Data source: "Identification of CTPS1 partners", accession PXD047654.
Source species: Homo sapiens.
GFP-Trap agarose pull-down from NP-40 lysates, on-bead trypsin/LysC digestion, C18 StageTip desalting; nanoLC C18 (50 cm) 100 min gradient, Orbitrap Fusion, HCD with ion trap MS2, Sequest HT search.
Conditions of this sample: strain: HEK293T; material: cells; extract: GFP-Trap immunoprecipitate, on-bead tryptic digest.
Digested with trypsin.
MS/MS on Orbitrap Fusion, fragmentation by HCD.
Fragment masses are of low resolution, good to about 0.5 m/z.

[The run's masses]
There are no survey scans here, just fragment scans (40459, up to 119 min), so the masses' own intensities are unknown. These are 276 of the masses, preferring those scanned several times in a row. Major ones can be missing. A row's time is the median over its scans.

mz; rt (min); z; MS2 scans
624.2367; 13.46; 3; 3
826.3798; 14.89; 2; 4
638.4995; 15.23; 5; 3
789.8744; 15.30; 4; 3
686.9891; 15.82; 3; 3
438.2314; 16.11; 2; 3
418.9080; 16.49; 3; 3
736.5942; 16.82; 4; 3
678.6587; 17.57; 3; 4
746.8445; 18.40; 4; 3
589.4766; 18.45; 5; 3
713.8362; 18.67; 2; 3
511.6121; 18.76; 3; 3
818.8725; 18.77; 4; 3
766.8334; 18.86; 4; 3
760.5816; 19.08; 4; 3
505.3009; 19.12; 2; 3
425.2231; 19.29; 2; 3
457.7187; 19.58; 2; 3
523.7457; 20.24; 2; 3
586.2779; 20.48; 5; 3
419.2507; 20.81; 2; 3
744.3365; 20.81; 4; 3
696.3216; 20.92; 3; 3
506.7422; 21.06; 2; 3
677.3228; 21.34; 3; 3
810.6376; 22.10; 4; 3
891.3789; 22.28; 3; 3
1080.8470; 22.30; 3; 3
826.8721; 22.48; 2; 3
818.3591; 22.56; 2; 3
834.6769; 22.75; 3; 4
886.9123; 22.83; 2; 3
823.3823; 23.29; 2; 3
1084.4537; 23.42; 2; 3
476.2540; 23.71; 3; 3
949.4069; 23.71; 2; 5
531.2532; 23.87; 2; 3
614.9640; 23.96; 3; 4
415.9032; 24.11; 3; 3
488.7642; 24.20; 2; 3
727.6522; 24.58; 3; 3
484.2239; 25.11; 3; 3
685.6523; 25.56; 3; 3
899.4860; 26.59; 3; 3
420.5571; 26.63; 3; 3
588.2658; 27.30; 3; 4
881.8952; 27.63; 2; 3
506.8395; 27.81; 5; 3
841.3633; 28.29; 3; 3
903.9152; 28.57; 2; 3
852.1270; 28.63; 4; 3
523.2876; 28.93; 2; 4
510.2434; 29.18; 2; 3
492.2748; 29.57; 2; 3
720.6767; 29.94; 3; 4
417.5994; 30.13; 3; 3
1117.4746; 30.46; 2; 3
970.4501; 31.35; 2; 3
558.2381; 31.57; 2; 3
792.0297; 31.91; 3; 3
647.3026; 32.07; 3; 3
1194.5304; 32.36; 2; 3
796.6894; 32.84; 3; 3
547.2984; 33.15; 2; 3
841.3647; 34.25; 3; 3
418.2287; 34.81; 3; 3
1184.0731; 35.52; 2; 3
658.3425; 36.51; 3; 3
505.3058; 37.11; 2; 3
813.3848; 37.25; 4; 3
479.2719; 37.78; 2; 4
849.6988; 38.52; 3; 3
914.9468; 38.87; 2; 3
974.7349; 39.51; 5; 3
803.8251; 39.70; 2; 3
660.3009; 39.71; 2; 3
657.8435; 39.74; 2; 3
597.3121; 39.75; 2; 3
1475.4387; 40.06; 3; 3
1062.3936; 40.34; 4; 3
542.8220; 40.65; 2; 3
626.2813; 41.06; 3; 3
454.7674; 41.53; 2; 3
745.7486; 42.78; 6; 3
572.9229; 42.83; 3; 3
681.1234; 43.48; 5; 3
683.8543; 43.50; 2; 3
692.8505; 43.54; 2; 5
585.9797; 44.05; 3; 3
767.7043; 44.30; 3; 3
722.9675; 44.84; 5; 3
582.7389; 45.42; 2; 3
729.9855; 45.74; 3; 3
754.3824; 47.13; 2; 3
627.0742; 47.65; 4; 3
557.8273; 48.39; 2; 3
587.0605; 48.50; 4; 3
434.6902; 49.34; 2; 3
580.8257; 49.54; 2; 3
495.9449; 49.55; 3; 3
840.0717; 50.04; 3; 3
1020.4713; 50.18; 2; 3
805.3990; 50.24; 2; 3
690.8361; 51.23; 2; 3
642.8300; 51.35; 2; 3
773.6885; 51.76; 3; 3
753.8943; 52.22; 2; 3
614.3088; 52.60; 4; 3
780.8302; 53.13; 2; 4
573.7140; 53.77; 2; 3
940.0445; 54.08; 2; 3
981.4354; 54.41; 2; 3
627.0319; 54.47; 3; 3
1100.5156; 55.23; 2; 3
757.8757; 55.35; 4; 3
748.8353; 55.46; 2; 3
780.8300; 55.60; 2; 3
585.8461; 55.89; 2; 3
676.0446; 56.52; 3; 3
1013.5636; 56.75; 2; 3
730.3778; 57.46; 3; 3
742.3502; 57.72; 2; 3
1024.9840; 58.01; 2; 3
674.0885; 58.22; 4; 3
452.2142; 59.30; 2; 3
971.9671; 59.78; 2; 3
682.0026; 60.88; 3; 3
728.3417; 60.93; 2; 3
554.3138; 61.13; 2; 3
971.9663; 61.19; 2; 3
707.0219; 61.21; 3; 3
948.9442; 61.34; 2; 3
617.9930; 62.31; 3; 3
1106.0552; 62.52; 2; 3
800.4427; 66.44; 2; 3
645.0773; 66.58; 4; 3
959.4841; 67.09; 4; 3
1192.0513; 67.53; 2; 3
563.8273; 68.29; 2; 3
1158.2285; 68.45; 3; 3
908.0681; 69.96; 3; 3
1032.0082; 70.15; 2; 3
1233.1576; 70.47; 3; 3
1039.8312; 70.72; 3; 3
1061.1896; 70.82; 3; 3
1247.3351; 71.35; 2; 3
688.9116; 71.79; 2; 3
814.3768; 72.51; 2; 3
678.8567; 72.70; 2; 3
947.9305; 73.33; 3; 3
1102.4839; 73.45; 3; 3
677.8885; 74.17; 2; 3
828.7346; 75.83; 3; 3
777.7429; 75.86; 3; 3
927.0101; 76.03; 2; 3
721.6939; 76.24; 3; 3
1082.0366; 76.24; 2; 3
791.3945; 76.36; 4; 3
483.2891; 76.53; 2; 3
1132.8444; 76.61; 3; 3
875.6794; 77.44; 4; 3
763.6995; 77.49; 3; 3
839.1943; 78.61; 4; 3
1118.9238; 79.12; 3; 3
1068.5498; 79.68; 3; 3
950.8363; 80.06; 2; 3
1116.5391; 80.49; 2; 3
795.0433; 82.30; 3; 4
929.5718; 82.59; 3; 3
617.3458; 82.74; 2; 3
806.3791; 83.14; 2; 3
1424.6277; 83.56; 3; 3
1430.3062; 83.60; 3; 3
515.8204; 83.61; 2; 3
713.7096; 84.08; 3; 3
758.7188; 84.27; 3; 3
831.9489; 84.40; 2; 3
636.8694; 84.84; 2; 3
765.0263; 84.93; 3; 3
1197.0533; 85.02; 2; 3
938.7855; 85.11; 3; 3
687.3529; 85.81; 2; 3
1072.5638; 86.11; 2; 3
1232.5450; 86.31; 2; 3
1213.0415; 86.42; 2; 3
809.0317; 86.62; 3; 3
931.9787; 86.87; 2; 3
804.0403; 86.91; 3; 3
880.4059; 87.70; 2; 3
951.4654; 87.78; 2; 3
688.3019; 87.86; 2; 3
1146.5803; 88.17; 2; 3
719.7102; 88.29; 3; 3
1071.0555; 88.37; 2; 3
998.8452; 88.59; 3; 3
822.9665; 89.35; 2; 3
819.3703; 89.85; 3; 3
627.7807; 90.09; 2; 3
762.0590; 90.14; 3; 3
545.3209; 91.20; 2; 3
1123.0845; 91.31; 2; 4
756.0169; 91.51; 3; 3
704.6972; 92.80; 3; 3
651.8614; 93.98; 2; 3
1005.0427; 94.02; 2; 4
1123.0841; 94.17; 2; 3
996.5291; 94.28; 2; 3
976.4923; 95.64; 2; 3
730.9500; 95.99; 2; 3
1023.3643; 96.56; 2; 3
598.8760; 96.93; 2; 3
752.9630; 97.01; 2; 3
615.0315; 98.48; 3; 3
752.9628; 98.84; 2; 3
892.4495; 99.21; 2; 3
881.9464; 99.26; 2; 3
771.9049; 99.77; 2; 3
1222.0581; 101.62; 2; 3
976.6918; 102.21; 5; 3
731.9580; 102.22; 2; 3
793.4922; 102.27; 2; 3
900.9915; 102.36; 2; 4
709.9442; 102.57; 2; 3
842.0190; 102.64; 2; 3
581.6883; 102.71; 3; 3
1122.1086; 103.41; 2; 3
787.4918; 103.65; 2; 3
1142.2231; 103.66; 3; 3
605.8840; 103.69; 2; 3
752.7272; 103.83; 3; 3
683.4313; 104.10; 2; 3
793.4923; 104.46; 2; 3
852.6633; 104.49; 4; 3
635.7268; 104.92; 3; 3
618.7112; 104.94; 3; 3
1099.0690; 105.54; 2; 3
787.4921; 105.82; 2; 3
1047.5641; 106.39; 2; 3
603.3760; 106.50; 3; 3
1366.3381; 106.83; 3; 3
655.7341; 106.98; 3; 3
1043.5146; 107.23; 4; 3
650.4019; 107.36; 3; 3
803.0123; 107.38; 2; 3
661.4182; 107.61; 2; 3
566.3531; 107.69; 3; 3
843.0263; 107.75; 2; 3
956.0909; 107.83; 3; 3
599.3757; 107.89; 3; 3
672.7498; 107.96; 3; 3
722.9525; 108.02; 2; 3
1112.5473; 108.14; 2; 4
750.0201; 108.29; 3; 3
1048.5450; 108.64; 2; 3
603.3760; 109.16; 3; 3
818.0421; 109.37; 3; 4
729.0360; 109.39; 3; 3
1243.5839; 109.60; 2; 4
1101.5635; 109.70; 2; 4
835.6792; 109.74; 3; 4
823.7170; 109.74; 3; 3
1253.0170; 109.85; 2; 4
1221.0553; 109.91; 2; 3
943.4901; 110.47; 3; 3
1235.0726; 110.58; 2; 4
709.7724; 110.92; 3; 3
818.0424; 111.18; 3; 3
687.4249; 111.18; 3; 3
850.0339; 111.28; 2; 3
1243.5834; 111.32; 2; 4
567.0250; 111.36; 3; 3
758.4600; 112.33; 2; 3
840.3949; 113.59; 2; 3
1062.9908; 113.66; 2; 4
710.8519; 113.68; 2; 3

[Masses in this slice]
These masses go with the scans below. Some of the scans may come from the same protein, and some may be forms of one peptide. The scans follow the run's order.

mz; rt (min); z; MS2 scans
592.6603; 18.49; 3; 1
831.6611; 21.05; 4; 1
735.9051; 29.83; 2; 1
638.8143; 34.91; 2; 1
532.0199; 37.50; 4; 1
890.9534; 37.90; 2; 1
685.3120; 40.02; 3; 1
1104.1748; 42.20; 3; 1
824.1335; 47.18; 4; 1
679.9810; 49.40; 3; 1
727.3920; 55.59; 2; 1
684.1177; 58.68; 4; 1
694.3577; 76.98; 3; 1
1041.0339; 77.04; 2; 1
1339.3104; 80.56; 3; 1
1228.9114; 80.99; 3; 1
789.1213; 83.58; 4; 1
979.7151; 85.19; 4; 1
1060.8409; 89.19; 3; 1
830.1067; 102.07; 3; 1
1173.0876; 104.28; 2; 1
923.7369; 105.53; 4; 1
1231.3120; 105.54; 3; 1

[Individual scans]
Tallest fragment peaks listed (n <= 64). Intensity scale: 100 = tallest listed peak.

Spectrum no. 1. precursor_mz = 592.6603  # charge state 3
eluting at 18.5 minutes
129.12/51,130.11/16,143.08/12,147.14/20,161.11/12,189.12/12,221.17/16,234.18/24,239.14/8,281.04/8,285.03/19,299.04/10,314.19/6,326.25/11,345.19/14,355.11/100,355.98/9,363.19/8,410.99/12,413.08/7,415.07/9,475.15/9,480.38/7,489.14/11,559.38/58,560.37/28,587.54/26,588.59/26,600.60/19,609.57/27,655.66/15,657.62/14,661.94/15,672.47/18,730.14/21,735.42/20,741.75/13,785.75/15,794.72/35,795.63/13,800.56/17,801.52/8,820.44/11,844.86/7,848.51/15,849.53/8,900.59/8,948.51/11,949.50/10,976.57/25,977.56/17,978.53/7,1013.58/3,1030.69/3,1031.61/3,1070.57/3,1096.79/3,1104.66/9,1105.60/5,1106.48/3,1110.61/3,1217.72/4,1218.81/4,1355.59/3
Best candidate: STEFRNIQKLPVESK [99%]
Assignments:
y1+	147.14
y2+	234.18
y3+	363.19
y5+	559.38
y6+	672.47
y7+	800.56
y12++	730.14
y13++	794.72
y14++	844.86
b2+	189.12
b6+	735.42
b7+	848.51
b8+	976.57
b8++	489.14
b9+	1104.66
b10+	1217.72
b10++	609.57
y1-H2O+	129.12
y3-H2O+	345.19
b10-H2O++	600.60
a2+	161.11
y5+ isotope	560.37
y7+ isotope	801.52
b7+ isotope	849.53
b8+ isotope	977.56
b9+ isotope	1105.60
b10+ isotope	1218.81

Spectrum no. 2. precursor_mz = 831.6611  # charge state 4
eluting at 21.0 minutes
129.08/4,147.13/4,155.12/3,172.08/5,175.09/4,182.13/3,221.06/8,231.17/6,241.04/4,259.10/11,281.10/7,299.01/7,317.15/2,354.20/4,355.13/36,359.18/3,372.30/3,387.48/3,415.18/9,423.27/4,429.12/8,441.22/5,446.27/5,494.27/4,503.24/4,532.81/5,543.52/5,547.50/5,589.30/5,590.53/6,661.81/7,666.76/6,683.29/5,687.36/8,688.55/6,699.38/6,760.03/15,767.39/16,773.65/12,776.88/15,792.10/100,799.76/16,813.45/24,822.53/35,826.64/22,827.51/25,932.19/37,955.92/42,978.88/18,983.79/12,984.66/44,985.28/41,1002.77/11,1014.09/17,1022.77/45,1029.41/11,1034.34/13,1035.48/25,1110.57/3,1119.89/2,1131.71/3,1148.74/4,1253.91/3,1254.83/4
Best candidate: EELSAVERLTQTSGQSTHTHKEPASGDEGIK at M+1 [90%]
Assignments:
y8+	776.88
y10+	1002.77
y19++	983.79
y20++	1034.34
y22++	1148.74
y26+++	932.19
y27+++	955.92
b2+	259.10
b3+	372.30
y5-H2O+	543.52
y28+++ or y10-H2O+	984.66

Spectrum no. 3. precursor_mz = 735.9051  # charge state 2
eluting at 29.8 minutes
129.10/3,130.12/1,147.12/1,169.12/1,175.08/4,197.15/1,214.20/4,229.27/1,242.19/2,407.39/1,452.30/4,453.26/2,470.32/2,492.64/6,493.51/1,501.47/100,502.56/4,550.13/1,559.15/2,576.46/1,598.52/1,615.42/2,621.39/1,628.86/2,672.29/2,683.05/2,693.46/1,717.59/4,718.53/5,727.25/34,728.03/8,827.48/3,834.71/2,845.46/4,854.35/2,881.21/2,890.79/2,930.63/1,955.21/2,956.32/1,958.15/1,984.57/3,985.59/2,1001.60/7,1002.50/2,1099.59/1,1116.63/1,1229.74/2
Best candidate: QILDPAASVTGSRR [99%]
Assignments:
y1+	175.08
y10+	1001.60
y10++	501.47
y10-NH3+	984.57
b4-H2O+	452.30
a2+	214.20
precursor-H2O++	727.25
y10-NH3+ isotope	985.59
y10+ isotope	1002.50

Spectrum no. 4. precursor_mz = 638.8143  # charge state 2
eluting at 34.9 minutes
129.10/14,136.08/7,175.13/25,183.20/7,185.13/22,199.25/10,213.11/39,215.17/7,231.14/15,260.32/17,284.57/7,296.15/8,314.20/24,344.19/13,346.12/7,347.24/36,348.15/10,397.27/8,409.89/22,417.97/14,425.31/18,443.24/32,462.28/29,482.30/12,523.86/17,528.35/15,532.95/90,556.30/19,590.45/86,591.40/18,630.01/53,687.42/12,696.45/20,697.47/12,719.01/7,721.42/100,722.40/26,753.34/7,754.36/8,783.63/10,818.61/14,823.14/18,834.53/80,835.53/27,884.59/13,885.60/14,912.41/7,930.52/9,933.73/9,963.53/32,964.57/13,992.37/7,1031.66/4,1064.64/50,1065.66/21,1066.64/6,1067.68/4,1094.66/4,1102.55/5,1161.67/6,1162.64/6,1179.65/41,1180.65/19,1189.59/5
Best candidate: PDTELMKDTAR [99%]
Assignments:
y1+	175.13
y3+	347.24
y4+	462.28
y5+	590.45
y6+	721.42
y7+	834.53
y7++	417.97
y8+	963.53
y8++	482.30
y9+	1064.64
y9++	532.95
y10+	1179.65
b2+	213.11
b3+	314.20
b4+	443.24
b5+	556.30
b6+	687.42
b8+	930.52
b9+	1031.66
b10+	1102.55
y9-H2O++	523.86
y10-H2O+	1161.67
b3-H2O+	296.15
b4-H2O+	425.31
b8-H2O+	912.41
a2+	185.13
a5+	528.35
precursor-H2O++	630.01
y5+ isotope	591.40
y6+ isotope	722.40
y7+ isotope	835.53
y8+ isotope	964.57
y9+ isotope	1065.66
y10+ isotope	1180.65

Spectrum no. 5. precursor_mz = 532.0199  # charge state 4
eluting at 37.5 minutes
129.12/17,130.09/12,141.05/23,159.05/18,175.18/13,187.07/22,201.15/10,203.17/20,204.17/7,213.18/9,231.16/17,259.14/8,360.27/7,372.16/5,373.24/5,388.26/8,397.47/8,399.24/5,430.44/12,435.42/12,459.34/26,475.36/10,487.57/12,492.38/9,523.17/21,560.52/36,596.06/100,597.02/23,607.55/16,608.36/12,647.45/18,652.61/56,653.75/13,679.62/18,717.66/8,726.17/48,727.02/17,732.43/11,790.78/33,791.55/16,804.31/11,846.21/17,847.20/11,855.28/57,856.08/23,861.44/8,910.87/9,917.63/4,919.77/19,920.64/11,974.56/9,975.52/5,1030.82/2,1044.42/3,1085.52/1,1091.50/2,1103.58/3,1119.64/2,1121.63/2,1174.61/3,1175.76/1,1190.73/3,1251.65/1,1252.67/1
Best candidate: ADTEEEFLAFRKQTPSAGK [99%]
Assignments:
y5+	459.34
y10+	1119.64
y11+	1190.73
y11++	596.06
y12++	652.61
y12+++	435.42
y13++	726.17
y14++	790.78
y15++	855.28
y16++	919.77
b2+	187.07
y1-H2O+	129.12
y15-H2O++	846.21
b4-H2O+	399.24
b7-H2O+	804.31
a2+	159.05
y6+ or y10++	560.52

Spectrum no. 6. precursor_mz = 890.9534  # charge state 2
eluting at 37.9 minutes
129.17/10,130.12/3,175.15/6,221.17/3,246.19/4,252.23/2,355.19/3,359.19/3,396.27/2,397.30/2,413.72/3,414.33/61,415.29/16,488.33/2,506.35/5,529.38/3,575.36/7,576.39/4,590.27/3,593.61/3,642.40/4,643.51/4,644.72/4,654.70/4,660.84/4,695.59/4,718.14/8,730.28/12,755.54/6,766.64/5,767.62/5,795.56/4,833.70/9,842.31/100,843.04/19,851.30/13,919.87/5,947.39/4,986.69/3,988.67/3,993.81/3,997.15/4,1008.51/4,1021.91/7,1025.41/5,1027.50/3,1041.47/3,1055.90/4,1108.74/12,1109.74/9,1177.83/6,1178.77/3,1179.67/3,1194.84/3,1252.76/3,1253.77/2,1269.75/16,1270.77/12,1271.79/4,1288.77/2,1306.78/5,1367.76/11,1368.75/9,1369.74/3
Best candidate: TFKES[+79.9663]PKQILDPAAR [85%]; something unlisted [15%]
Assignments:
y1+	175.15
y2+	246.19
y4+	414.33
y5+	529.38
y6+	642.40
y7+	755.54
y10+	1108.74
b4+	506.35
b10+	1252.76
b11+	1367.76
y4-H2O+	396.27
y4-NH3+	397.30
y11-H3PO4+	1177.83
y12-H3PO4+	1306.78
y13-H3PO4++	718.14
b3-H2O+	359.19
b4-H2O+	488.33
b5-H3PO4+	575.36
b8-H2O+	1008.51
b11-H3PO4+	1269.75
a2+	221.17
precursor-H3PO4++	842.31
y4+ isotope	415.29
y10+ isotope	1109.74
y11-H3PO4+ isotope	1178.77
b10+ isotope	1253.77
b11-H3PO4+ isotope	1270.77
b11+ isotope	1368.75

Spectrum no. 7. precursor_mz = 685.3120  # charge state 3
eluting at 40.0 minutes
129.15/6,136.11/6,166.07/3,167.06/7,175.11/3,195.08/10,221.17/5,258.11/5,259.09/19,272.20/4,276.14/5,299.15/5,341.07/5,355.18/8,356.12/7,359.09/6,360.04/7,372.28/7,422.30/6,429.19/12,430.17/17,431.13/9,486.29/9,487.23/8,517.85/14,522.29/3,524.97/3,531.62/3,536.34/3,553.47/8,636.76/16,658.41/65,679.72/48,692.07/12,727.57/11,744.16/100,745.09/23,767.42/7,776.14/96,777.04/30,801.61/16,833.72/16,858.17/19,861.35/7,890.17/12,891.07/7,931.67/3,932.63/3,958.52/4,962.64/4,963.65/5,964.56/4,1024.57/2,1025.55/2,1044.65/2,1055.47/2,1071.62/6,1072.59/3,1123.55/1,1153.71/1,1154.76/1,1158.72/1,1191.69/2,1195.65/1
Best candidate: QM[+15.9949]LDPANYGTGM[+15.9949]ERWPR [98%]
Assignments:
y1+	175.11
y2+	272.20
y8++	524.97
y9++	553.47
y11++	692.07
y12++	727.57
y13++	776.14
y13+++	517.85
y14++	833.72
y15++	890.17
y16++	963.65
b2+	276.14
b3++	195.08
y16-H2O+++	636.76
b2-H2O+	258.11
b2-NH3+	259.09
b4-H2O+	486.29
precursor-H2O+++	679.72
Imm-Y	136.11

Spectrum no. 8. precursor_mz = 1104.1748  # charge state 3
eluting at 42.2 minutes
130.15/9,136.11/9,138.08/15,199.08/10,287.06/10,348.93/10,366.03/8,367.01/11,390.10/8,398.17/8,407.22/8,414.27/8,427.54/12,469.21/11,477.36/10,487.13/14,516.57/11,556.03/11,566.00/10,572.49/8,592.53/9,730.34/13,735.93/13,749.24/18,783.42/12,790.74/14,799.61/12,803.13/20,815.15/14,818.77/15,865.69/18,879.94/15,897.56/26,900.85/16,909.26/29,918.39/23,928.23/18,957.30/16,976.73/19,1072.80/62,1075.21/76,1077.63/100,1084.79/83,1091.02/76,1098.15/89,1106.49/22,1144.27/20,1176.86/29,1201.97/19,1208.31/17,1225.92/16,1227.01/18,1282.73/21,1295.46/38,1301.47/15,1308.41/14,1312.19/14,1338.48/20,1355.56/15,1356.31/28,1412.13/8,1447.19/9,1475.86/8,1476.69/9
Best candidate: ESAQAIEDLAGFKDPAAGHTEESM[+15.9949]TDDKTTK at M+1 [90%]
Assignments:
y4+	477.36
y5+	592.53
y17++	918.39
y22++	1176.86
y25++	1355.56
y26++	1412.13
b5+	487.13
b9+	957.30
b14+	1475.86
y1-NH3+	130.15
b2-H2O+	199.08
b4-H2O+	398.17
b5-H2O+	469.21
a6+	572.49
precursor-H2O+++	1098.15
b14+ isotope	1476.69

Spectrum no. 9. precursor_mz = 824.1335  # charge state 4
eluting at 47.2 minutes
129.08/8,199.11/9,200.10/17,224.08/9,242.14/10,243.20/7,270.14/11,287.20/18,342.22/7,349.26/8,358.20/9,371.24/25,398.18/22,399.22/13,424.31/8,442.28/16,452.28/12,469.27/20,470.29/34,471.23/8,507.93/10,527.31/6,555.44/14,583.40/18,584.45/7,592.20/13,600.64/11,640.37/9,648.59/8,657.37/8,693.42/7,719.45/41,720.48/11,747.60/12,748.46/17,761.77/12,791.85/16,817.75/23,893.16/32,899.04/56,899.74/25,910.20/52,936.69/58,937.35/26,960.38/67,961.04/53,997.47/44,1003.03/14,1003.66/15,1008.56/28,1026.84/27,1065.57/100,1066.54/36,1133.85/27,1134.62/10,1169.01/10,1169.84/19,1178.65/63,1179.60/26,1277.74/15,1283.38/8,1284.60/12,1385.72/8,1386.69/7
Best candidate: ESAQAIEDLAGFKDPAAGHTEESMTDDKTTK [99%]
Assignments:
y3+	349.26
y5+	592.20
y11+	1284.60
y12+	1385.72
y12++	693.42
y13++	761.77
y17++	910.20
y21++	1133.85
y24++	1283.38
y25+++	899.04
y26+++	936.69
y27+++	960.38
y28+++	1003.03
y1-H2O+	129.08
y9-H2O+	1008.56
b2-H2O+	199.11
b3-H2O+	270.14
b4-H2O+	398.18
b5-H2O+	469.27
b6-NH3+	583.40
y8++ or b5-NH3+	470.29
y23+++ or y15-NH3++	817.75
y22++ or b23-H2O++	1169.01
b6-NH3+ isotope	584.45
y12+ isotope	1386.69

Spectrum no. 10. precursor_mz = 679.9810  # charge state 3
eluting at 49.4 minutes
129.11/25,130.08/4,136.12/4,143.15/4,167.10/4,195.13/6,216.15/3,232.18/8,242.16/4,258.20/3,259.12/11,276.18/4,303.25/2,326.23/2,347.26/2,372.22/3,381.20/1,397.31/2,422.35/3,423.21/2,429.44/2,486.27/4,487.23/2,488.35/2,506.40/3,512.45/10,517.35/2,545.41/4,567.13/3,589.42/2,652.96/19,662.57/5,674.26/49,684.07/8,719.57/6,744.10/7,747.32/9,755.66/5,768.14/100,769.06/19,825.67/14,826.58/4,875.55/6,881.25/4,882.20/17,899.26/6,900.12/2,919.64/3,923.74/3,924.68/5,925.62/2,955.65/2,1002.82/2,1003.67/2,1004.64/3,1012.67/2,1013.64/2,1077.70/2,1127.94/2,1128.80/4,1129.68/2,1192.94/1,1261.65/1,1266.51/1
Compared with scan 7, this peptide measures about 15.99 Da lighter. Shared peaks include scan 7's b2+. Moved by the same mass, divided by the ion's charge: that scan's y11++ to 684.07, y12++ to 719.57, y13++ to 768.14, y13+++ to 512.45, y14++ to 825.67.
Best candidate: QM[+15.9949]LDPANYGTGMERWPR [99%]
Assignments:
y11++	684.07
y12++	719.57
y13++	768.14
y13+++	512.45
y14++	825.67
y15++	882.20
y16++	955.65
b2+	276.18
b2-NH3+	259.12
b4-H2O+	486.27
precursor-H2O+++	674.26
Imm-Y	136.12

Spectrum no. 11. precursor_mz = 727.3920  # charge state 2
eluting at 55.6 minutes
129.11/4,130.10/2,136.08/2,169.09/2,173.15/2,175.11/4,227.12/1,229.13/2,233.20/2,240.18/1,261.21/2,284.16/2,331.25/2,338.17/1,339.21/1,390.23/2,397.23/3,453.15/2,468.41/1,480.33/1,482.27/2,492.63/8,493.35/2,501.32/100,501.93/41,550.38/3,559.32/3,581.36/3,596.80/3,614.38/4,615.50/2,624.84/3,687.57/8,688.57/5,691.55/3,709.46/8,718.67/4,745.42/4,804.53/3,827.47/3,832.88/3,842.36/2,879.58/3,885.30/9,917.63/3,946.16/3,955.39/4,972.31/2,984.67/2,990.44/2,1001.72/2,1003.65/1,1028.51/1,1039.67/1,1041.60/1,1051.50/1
Best candidate: [-17.0265]-QILDPAASVTGSRR [90%]
Assignments:
y1+	175.11
y10++	501.32
b4+	453.15
b5+	550.38
y5-NH3+	559.32
y7-NH3+	745.42
y10-NH3+	984.67
y10-H2O++	492.63

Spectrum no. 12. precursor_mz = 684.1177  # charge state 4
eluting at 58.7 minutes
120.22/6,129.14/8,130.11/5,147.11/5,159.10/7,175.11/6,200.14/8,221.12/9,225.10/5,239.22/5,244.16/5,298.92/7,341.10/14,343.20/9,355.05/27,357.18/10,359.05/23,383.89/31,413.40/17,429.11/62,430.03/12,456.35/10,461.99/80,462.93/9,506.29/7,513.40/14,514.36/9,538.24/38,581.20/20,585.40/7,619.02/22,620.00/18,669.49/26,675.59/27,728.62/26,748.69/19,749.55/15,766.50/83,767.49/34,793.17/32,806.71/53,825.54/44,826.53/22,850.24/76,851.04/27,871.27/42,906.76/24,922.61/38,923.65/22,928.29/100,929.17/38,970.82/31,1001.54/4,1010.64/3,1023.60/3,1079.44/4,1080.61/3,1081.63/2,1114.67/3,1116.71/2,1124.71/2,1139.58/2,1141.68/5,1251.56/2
Best candidate: RVSFGGHLRPELFDENLPPNTPLK [85%]; something unlisted [15%]
Assignments:
y1+	147.11
y3+	357.18
y6+	669.49
y7+	766.50
y7++	383.89
b3+	343.20
b9+	1010.64
b12++	675.59
b14++	806.71
b14+++	538.24
b15++	871.27
b15+++	581.20
b16++	928.29
b21+++	793.17
b22+++	825.54
b2-NH3+	239.22
b11++ or b16+++	619.02
Imm-F	120.22
y7+ isotope	767.49

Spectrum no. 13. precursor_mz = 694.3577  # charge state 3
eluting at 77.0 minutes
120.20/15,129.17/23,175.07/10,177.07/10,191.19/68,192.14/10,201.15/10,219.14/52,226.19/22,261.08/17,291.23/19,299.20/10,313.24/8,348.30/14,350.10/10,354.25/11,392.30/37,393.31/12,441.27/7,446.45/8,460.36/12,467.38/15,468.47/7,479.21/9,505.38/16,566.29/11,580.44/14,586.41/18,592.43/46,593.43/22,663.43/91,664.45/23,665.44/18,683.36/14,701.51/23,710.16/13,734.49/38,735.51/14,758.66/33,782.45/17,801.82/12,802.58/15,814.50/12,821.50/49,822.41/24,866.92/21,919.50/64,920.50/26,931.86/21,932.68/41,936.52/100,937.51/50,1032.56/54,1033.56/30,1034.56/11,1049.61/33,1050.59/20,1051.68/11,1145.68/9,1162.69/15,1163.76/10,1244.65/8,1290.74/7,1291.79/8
Best candidate: AFMESPKQILDSAASLTGSK [99%]
Assignments:
y3+	291.23
y4+	392.30
y5+	505.38
y6+	592.43
y7+	663.43
y8+	734.49
y9+	821.50
y10+	936.52
y11+	1049.61
y12+	1162.69
y13+	1290.74
y15++	758.66
y17++	866.92
b2+	219.14
b3+	350.10
b4+	479.21
b5+	566.29
b8+	919.50
b9+	1032.56
b10+	1145.68
y1-H2O+	129.17
b2-H2O+	201.15
a2+	191.19
b8++ or y10-NH3++	460.36
y14++ or b13++	710.16
Imm-F	120.20
y4+ isotope	393.31
y6+ isotope	593.43
y7+ isotope	664.45
y8+ isotope	735.51
y9+ isotope	822.41
b8+ isotope	920.50
y10+ isotope	937.51
b9+ isotope	1033.56
y11+ isotope	1050.59
y12+ isotope	1163.76

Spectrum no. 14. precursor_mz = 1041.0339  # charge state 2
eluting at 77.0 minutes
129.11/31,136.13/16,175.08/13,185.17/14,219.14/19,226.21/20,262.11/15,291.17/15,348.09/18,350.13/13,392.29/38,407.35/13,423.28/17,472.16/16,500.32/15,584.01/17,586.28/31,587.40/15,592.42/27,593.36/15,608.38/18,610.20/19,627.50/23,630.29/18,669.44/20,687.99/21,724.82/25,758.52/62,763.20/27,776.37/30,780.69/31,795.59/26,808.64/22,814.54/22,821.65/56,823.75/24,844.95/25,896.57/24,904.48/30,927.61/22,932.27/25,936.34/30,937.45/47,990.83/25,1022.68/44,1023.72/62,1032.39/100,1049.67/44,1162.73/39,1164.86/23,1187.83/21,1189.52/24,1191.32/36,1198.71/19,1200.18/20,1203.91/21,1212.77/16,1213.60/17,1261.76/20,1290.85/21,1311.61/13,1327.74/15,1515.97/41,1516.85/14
The same neutral mass as scan 13, at another charge and at about the same time. Shared peaks include scan 13's y3+, y4+, y6+, y9+, y11+, y12+, y13+ and y15++.
Best candidate: AFMESPKQILDSAASLTGSK [99%]
Assignments:
y3+	291.17
y4+	392.29
y6+	592.42
y9+	821.65
y11+	1049.67
y12+	1162.73
y13+	1290.85
y15+	1515.97
y15++	758.52
y18++	932.27
b2+	219.14
b3+	350.13
y1-H2O+	129.11
precursor-H2O++	1032.39
y15+ isotope	1516.85

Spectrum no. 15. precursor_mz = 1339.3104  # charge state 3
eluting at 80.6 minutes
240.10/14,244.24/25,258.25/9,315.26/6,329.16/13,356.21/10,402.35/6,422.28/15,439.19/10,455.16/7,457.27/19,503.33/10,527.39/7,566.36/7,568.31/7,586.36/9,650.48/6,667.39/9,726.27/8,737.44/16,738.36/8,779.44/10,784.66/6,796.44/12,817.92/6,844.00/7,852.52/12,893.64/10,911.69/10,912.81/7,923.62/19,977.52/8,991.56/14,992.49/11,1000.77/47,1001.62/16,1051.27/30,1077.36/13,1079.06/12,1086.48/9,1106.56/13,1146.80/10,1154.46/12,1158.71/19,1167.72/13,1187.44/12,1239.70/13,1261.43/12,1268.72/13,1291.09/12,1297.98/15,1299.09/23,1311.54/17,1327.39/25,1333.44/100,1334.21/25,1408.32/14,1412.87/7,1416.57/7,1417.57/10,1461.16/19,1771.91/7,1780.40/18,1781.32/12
Best candidate: EKAQPLEDLASFQELSQTPGHTEELAN[+0.9840]GAADSFTSAPK [55%]; EKAQPLEDLASFQ[+0.9840]ELSQTPGHTEELANGAADSFTSAPK [30%]; EKAQPLEDLASFQELSQ[+0.9840]TPGHTEELANGAADSFTSAPK [5%]
Assignments for the leading candidate:
y2+	244.24
y3+	315.26
y4+	402.35
y5+	503.33
y7+	737.44
y8+	852.52
y9+	923.62
y20++	1000.77
y28++	1461.16
y34++	1780.40
y34+++	1187.44
b2+	258.25
b3+	329.16
b4+	457.27
b6+	667.39
b7+	796.44
b21++	1154.46
y10-NH3+	977.52
y22-H2O++	1106.56
b2-H2O+	240.10
b4-H2O+	439.19
b7-NH3+	779.44
precursor-H2O+++	1333.44
y7+ isotope	738.36

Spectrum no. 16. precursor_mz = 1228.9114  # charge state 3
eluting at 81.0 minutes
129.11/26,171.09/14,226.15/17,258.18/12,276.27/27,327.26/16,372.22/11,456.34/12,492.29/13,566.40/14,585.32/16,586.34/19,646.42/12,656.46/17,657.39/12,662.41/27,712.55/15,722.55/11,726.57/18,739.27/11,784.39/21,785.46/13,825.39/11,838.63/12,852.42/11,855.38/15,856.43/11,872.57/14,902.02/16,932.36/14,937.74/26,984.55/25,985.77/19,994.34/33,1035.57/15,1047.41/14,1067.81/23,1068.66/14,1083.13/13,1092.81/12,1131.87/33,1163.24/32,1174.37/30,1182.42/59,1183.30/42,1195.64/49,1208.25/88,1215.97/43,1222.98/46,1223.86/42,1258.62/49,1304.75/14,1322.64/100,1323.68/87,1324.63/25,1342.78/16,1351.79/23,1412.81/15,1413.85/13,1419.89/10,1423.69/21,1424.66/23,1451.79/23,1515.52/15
Best candidate: TPKEEAQSLEDLAGFKELFQTPGPSEESM[+15.9949]TDEK [99%]
Assignments:
y2+	276.27
y4+	492.29
y7+	855.38
y12+	1322.64
y13+	1423.69
y27++	1515.52
y31+++	1163.24
y32+++	1195.64
b3+	327.26
b4+	456.34
b5+	585.32
b6+	656.46
b7+	784.39
b13+	1412.81
b17++	937.74
b18++	994.34
b19++	1067.81
b20++	1131.87
b21++	1182.42
y1-H2O+	129.11
y2-H2O+	258.18
b9+ or y8+	984.55
precursor-H2O+++	1222.98
b7+ isotope	785.46
y12+ isotope	1323.68
b13+ isotope	1413.85
y13+ isotope	1424.66

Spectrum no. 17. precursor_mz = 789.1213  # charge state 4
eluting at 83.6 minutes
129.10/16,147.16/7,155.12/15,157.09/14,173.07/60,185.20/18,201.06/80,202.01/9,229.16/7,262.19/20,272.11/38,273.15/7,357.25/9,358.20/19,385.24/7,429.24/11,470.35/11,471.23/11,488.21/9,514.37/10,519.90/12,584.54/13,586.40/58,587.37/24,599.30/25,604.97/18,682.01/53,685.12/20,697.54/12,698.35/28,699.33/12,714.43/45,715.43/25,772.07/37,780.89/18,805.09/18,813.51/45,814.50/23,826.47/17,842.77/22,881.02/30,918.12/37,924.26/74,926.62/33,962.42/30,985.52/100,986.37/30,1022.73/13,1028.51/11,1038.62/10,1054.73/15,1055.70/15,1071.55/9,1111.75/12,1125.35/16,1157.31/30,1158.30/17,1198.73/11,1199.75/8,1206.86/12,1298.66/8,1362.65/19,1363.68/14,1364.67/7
Best candidate: AEALEDLVGFKELFQTPGHTEESM[+15.9949]TDDK [99%]
Assignments:
y1+	147.16
y2+	262.19
y9+	1071.55
y10++	604.97
y12+	1362.65
y12++	682.01
y16++	926.62
y21++	1206.86
y21+++	805.09
y22+++	842.77
y23+++	881.02
y26+++	985.52
b2+	201.06
b3+	272.11
b4+	385.24
b5+	514.37
y1-H2O+	129.10
a2+	173.07
b21+++ or y20+++	772.07
y27+++ or b10-NH3+	1028.51
b21++ or y20++	1157.31
y12+ isotope	1363.68

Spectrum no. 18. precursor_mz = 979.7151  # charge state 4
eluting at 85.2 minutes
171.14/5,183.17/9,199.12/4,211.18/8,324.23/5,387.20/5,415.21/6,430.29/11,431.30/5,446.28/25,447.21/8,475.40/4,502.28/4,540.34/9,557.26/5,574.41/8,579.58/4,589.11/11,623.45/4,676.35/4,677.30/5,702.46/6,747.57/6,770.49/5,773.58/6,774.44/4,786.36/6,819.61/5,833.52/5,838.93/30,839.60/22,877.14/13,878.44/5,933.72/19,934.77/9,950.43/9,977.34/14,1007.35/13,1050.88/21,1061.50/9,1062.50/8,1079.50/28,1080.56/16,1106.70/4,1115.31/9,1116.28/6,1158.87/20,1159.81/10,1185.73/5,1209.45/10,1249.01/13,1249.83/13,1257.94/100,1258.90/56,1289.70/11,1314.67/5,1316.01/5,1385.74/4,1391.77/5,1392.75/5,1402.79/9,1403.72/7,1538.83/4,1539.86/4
Best candidate: QFQGTDSGEEPLLPTSESFGGNVFFSAQNAAKQPSDK [99%]
Assignments:
y4+	446.28
y5+	574.41
y6+	702.46
y7+	773.58
y11++	579.58
y13+	1391.77
y14+	1538.83
y15++	819.61
y18++	933.72
y19++	1007.35
y20++	1050.88
y21++	1115.31
y22++	1158.87
y23++	1209.45
y24++	1257.94
y24+++	838.93
b6+	677.30
b9+	950.43
b10+	1079.50
b10++	540.34
b11++	589.11
b12+	1289.70
b13+	1402.79
y5-NH3+	557.26
b10-H2O+	1061.50
b13-NH3+	1385.74
y24-H2O++ or y24-NH3++	1249.01
y4+ isotope	447.21
b10+ isotope	1080.56
y13+ isotope	1392.75
b13+ isotope	1403.72
y14+ isotope	1539.86

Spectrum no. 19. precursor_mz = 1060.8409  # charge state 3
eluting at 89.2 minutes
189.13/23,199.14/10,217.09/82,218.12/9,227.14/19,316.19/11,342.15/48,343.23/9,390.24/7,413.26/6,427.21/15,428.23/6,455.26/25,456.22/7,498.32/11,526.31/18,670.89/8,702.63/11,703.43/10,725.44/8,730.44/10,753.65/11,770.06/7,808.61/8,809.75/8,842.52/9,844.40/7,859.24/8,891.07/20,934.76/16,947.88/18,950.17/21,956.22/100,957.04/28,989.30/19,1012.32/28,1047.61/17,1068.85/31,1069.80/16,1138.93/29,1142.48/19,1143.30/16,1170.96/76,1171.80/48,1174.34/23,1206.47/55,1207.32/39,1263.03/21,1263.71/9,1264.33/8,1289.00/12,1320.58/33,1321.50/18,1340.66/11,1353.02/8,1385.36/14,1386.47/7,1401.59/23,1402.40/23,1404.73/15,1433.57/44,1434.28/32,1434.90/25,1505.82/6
Best candidate: SEVPEDLAGFIELFQTPSHTKESM[+15.9949]TNEK [99%]
Assignments:
y3+	390.24
y6+	725.44
y12+	1404.73
y13+	1505.82
y13++	753.65
y15++	891.07
y16++	947.88
y18++	1068.85
y19++	1142.48
y20++	1170.96
y21++	1206.47
y23++	1320.58
y25++	1433.57
y25+++	956.22
b2+	217.09
b3+	316.19
b4+	413.26
y14-H2O++	808.61
b2-H2O+	199.14
a2+	189.13
y17++ or b27+++	1012.32
y22++ or b23-H2O++	1263.03

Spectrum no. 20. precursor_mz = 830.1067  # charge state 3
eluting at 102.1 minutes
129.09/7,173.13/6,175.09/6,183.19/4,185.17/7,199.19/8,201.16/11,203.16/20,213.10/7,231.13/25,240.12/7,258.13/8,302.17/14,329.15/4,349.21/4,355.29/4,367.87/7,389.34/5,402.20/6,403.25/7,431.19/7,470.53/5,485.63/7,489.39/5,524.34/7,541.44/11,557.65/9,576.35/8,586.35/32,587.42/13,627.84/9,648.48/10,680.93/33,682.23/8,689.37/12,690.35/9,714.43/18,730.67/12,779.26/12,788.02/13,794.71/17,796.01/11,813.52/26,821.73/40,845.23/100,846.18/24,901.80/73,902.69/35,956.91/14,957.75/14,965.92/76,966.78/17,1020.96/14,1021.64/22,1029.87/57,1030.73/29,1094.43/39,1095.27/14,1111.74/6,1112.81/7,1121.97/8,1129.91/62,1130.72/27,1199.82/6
Best candidate: TEAEQQITEVFVLAERIEINR [99%]
Assignments:
y9++	557.65
y13++	794.71
y16++	965.92
y17++	1029.87
y18++	1094.43
y19++	1129.91
b2+	231.13
b3+	302.17
y16-H2O++	956.91
y17-H2O++	1020.96
b5-H2O+	541.44
b10-H2O+	1111.74
b10-NH3+	1112.81
y14++ or b15++	845.23
y15++ or b8+	901.80

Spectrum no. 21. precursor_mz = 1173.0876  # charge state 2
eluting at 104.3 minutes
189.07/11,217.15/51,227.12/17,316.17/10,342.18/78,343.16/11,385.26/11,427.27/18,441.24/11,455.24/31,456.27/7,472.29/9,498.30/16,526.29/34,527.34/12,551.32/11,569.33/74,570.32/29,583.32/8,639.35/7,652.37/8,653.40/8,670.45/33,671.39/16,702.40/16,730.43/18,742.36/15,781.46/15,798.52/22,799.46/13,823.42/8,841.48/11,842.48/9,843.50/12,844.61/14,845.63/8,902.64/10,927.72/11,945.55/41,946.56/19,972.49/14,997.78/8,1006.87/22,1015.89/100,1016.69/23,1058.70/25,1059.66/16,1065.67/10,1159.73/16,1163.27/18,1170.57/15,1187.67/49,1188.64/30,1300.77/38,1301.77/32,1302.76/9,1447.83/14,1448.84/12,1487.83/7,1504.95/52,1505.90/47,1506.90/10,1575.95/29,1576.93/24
Relative to scan 19, the neutral mass is about 835.34 Da lighter. Shared peaks include that scan's b2+ and b3+. Shifted by that mass, divided by the ion's charge: that scan's y12+ to 569.33 (y5+ here), y13+ to 670.45 (y6+ here), y23++ to 902.64 (y16++ here), y25++ to 1015.89 (y18++ here).
Best candidate: SEVPEDLAGFIELFQTPSHTK [99%]
Assignments:
y3+	385.26
y4+	472.29
y5+	569.33
y6+	670.45
y7+	798.52
y8+	945.55
y9+	1058.70
y10+	1187.67
y11+	1300.77
y12+	1447.83
y13+	1504.95
y14+	1575.95
y16++	902.64
y18++	1015.89
b2+	217.15
b3+	316.17
b8+	841.48
y5-H2O+	551.32
y6-H2O+	652.37
y7-NH3+	781.46
y13-NH3+	1487.83
b6-H2O+	639.35
b8-H2O+	823.42
a2+	189.07
a7+	742.36
y5+ isotope	570.32
y6+ isotope	671.39
y7+ isotope	799.46
y8+ isotope	946.56
y9+ isotope	1059.66
y10+ isotope	1188.64
y11+ isotope	1301.77
y12+ isotope	1448.84
y13+ isotope	1505.90
y14+ isotope	1576.93

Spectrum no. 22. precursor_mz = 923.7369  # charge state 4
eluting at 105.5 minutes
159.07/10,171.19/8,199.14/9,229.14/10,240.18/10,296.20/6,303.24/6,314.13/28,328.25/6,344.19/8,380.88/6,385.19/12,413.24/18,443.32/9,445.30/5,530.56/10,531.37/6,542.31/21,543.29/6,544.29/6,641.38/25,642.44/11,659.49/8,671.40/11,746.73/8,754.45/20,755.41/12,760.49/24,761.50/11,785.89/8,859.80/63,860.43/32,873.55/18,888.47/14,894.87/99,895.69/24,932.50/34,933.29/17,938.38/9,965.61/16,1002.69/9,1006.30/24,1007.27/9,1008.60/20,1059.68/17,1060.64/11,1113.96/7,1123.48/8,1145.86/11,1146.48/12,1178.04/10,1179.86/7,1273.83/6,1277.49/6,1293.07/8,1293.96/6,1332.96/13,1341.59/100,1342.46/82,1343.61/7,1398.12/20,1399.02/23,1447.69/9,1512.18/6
Best candidate: GSIPTDVEVLPTETEIHNEPFLTLWLTQVERK [99%]
Assignments:
y2+	303.24
y5+	659.49
y6+	760.49
y6++	380.88
y7+	873.55
y8+	1059.68
y8++	530.56
y10+	1273.83
y16++	1006.30
y16+++	671.40
y19++	1178.04
y21++	1293.07
y22++	1341.59
y22+++	894.87
y23++	1398.12
y23+++	932.50
y24++	1447.69
y24+++	965.61
y25++	1512.18
y25+++	1008.60
y29+++	1145.86
y5-H2O+	641.38
b3-H2O+	240.18
Imm-W	159.07
y5-H2O+ isotope	642.44
y6+ isotope	761.50
y8+ isotope	1060.64

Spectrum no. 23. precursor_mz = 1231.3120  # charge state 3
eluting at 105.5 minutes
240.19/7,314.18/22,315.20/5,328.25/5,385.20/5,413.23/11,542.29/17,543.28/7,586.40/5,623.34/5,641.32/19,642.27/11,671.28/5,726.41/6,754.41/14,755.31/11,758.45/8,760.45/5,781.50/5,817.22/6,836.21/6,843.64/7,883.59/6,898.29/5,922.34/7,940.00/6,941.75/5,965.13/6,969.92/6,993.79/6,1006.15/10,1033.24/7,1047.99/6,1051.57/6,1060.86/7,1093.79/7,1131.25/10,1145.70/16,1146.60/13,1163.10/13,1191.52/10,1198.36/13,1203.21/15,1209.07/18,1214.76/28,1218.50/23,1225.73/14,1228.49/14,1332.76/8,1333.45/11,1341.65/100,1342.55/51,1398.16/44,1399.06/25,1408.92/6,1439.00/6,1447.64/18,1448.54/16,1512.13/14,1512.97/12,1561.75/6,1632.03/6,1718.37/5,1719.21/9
Same neutral mass as scan 22, at another charge and at about the same time. Recurring here: that scan's y6+, y16++, y16+++, y22++, y23++, y24++, y25++ and y29+++.
Best candidate: GSIPTDVEVLPTETEIHNEPFLTLWLTQVERK [90%]
Assignments:
y6+	760.45
y16++	1006.15
y16+++	671.28
y22++	1341.65
y23++	1398.16
y24++	1447.64
y25++	1512.13
y29+++	1145.70
b9+	898.29
y5-H2O+	641.32
b3-H2O+	240.19
b8-H2O+	781.50
b12-H2O+	1191.52
precursor-H2O+++	1225.73

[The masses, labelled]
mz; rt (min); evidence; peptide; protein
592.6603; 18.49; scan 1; STEFRNIQKLPVESK; MKI67
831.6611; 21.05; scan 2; EELSAVERLTQTSGQSTHTHKEPASGDEGIK at M+1; MKI67
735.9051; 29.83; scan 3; QILDPAASVTGSRR; MKI67
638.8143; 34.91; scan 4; PDTELMKDTAR; MKI67
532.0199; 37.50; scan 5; ADTEEEFLAFRKQTPSAGK; MKI67
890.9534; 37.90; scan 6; TFKES[+79.9663]PKQILDPAAR; MKI67
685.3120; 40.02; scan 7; QM[+15.9949]LDPANYGTGM[+15.9949]ERWPR; MKI67
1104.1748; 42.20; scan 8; ESAQAIEDLAGFKDPAAGHTEESM[+15.9949]TDDKTTK at M+1; MKI67
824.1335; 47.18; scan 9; ESAQAIEDLAGFKDPAAGHTEESMTDDKTTK; MKI67
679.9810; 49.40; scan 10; QM[+15.9949]LDPANYGTGMERWPR; MKI67
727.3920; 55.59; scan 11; [-17.0265]-QILDPAASVTGSRR; MKI67
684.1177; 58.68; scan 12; RVSFGGHLRPELFDENLPPNTPLK; -
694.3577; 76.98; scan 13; AFMESPKQILDSAASLTGSK; MKI67
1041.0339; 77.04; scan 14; AFMESPKQILDSAASLTGSK; MKI67
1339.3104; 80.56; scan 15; EKAQPLEDLASFQELSQTPGHTEELAN[+0.9840]GAADSFTSAPK (site uncertain); MKI67
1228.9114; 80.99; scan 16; TPKEEAQSLEDLAGFKELFQTPGPSEESM[+15.9949]TDEK; MKI67
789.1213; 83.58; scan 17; AEALEDLVGFKELFQTPGHTEESM[+15.9949]TDDK; MKI67
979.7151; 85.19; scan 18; QFQGTDSGEEPLLPTSESFGGNVFFSAQNAAKQPSDK; MKI67
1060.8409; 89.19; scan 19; SEVPEDLAGFIELFQTPSHTKESM[+15.9949]TNEK; MKI67
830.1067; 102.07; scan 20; TEAEQQITEVFVLAERIEINR; MKI67
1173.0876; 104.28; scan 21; SEVPEDLAGFIELFQTPSHTK; MKI67
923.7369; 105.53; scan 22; GSIPTDVEVLPTETEIHNEPFLTLWLTQVERK; MKI67
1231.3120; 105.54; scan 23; GSIPTDVEVLPTETEIHNEPFLTLWLTQVERK; MKI67

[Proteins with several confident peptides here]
- Scans 1, 2, 3, 4, 5, 6, 7, 8, 9, 10, 11, 13, 14, 15, 16, 17, 18, 19, 20, 21, 22 and 23: 17 peptides of Proliferation marker protein Ki-67 (MKI67, P46013). These scans cover residues 424-455, 787-823, 878-892, 971-981, 1067-1081, 1091-1123, 1675-1694, 1704-1731, 1762-1780, 2048-2064, 2431-2458, 2531-2544, 2614-2644, 2792-2822, 2910-2947 and 3099-3119 of its 3256 residues.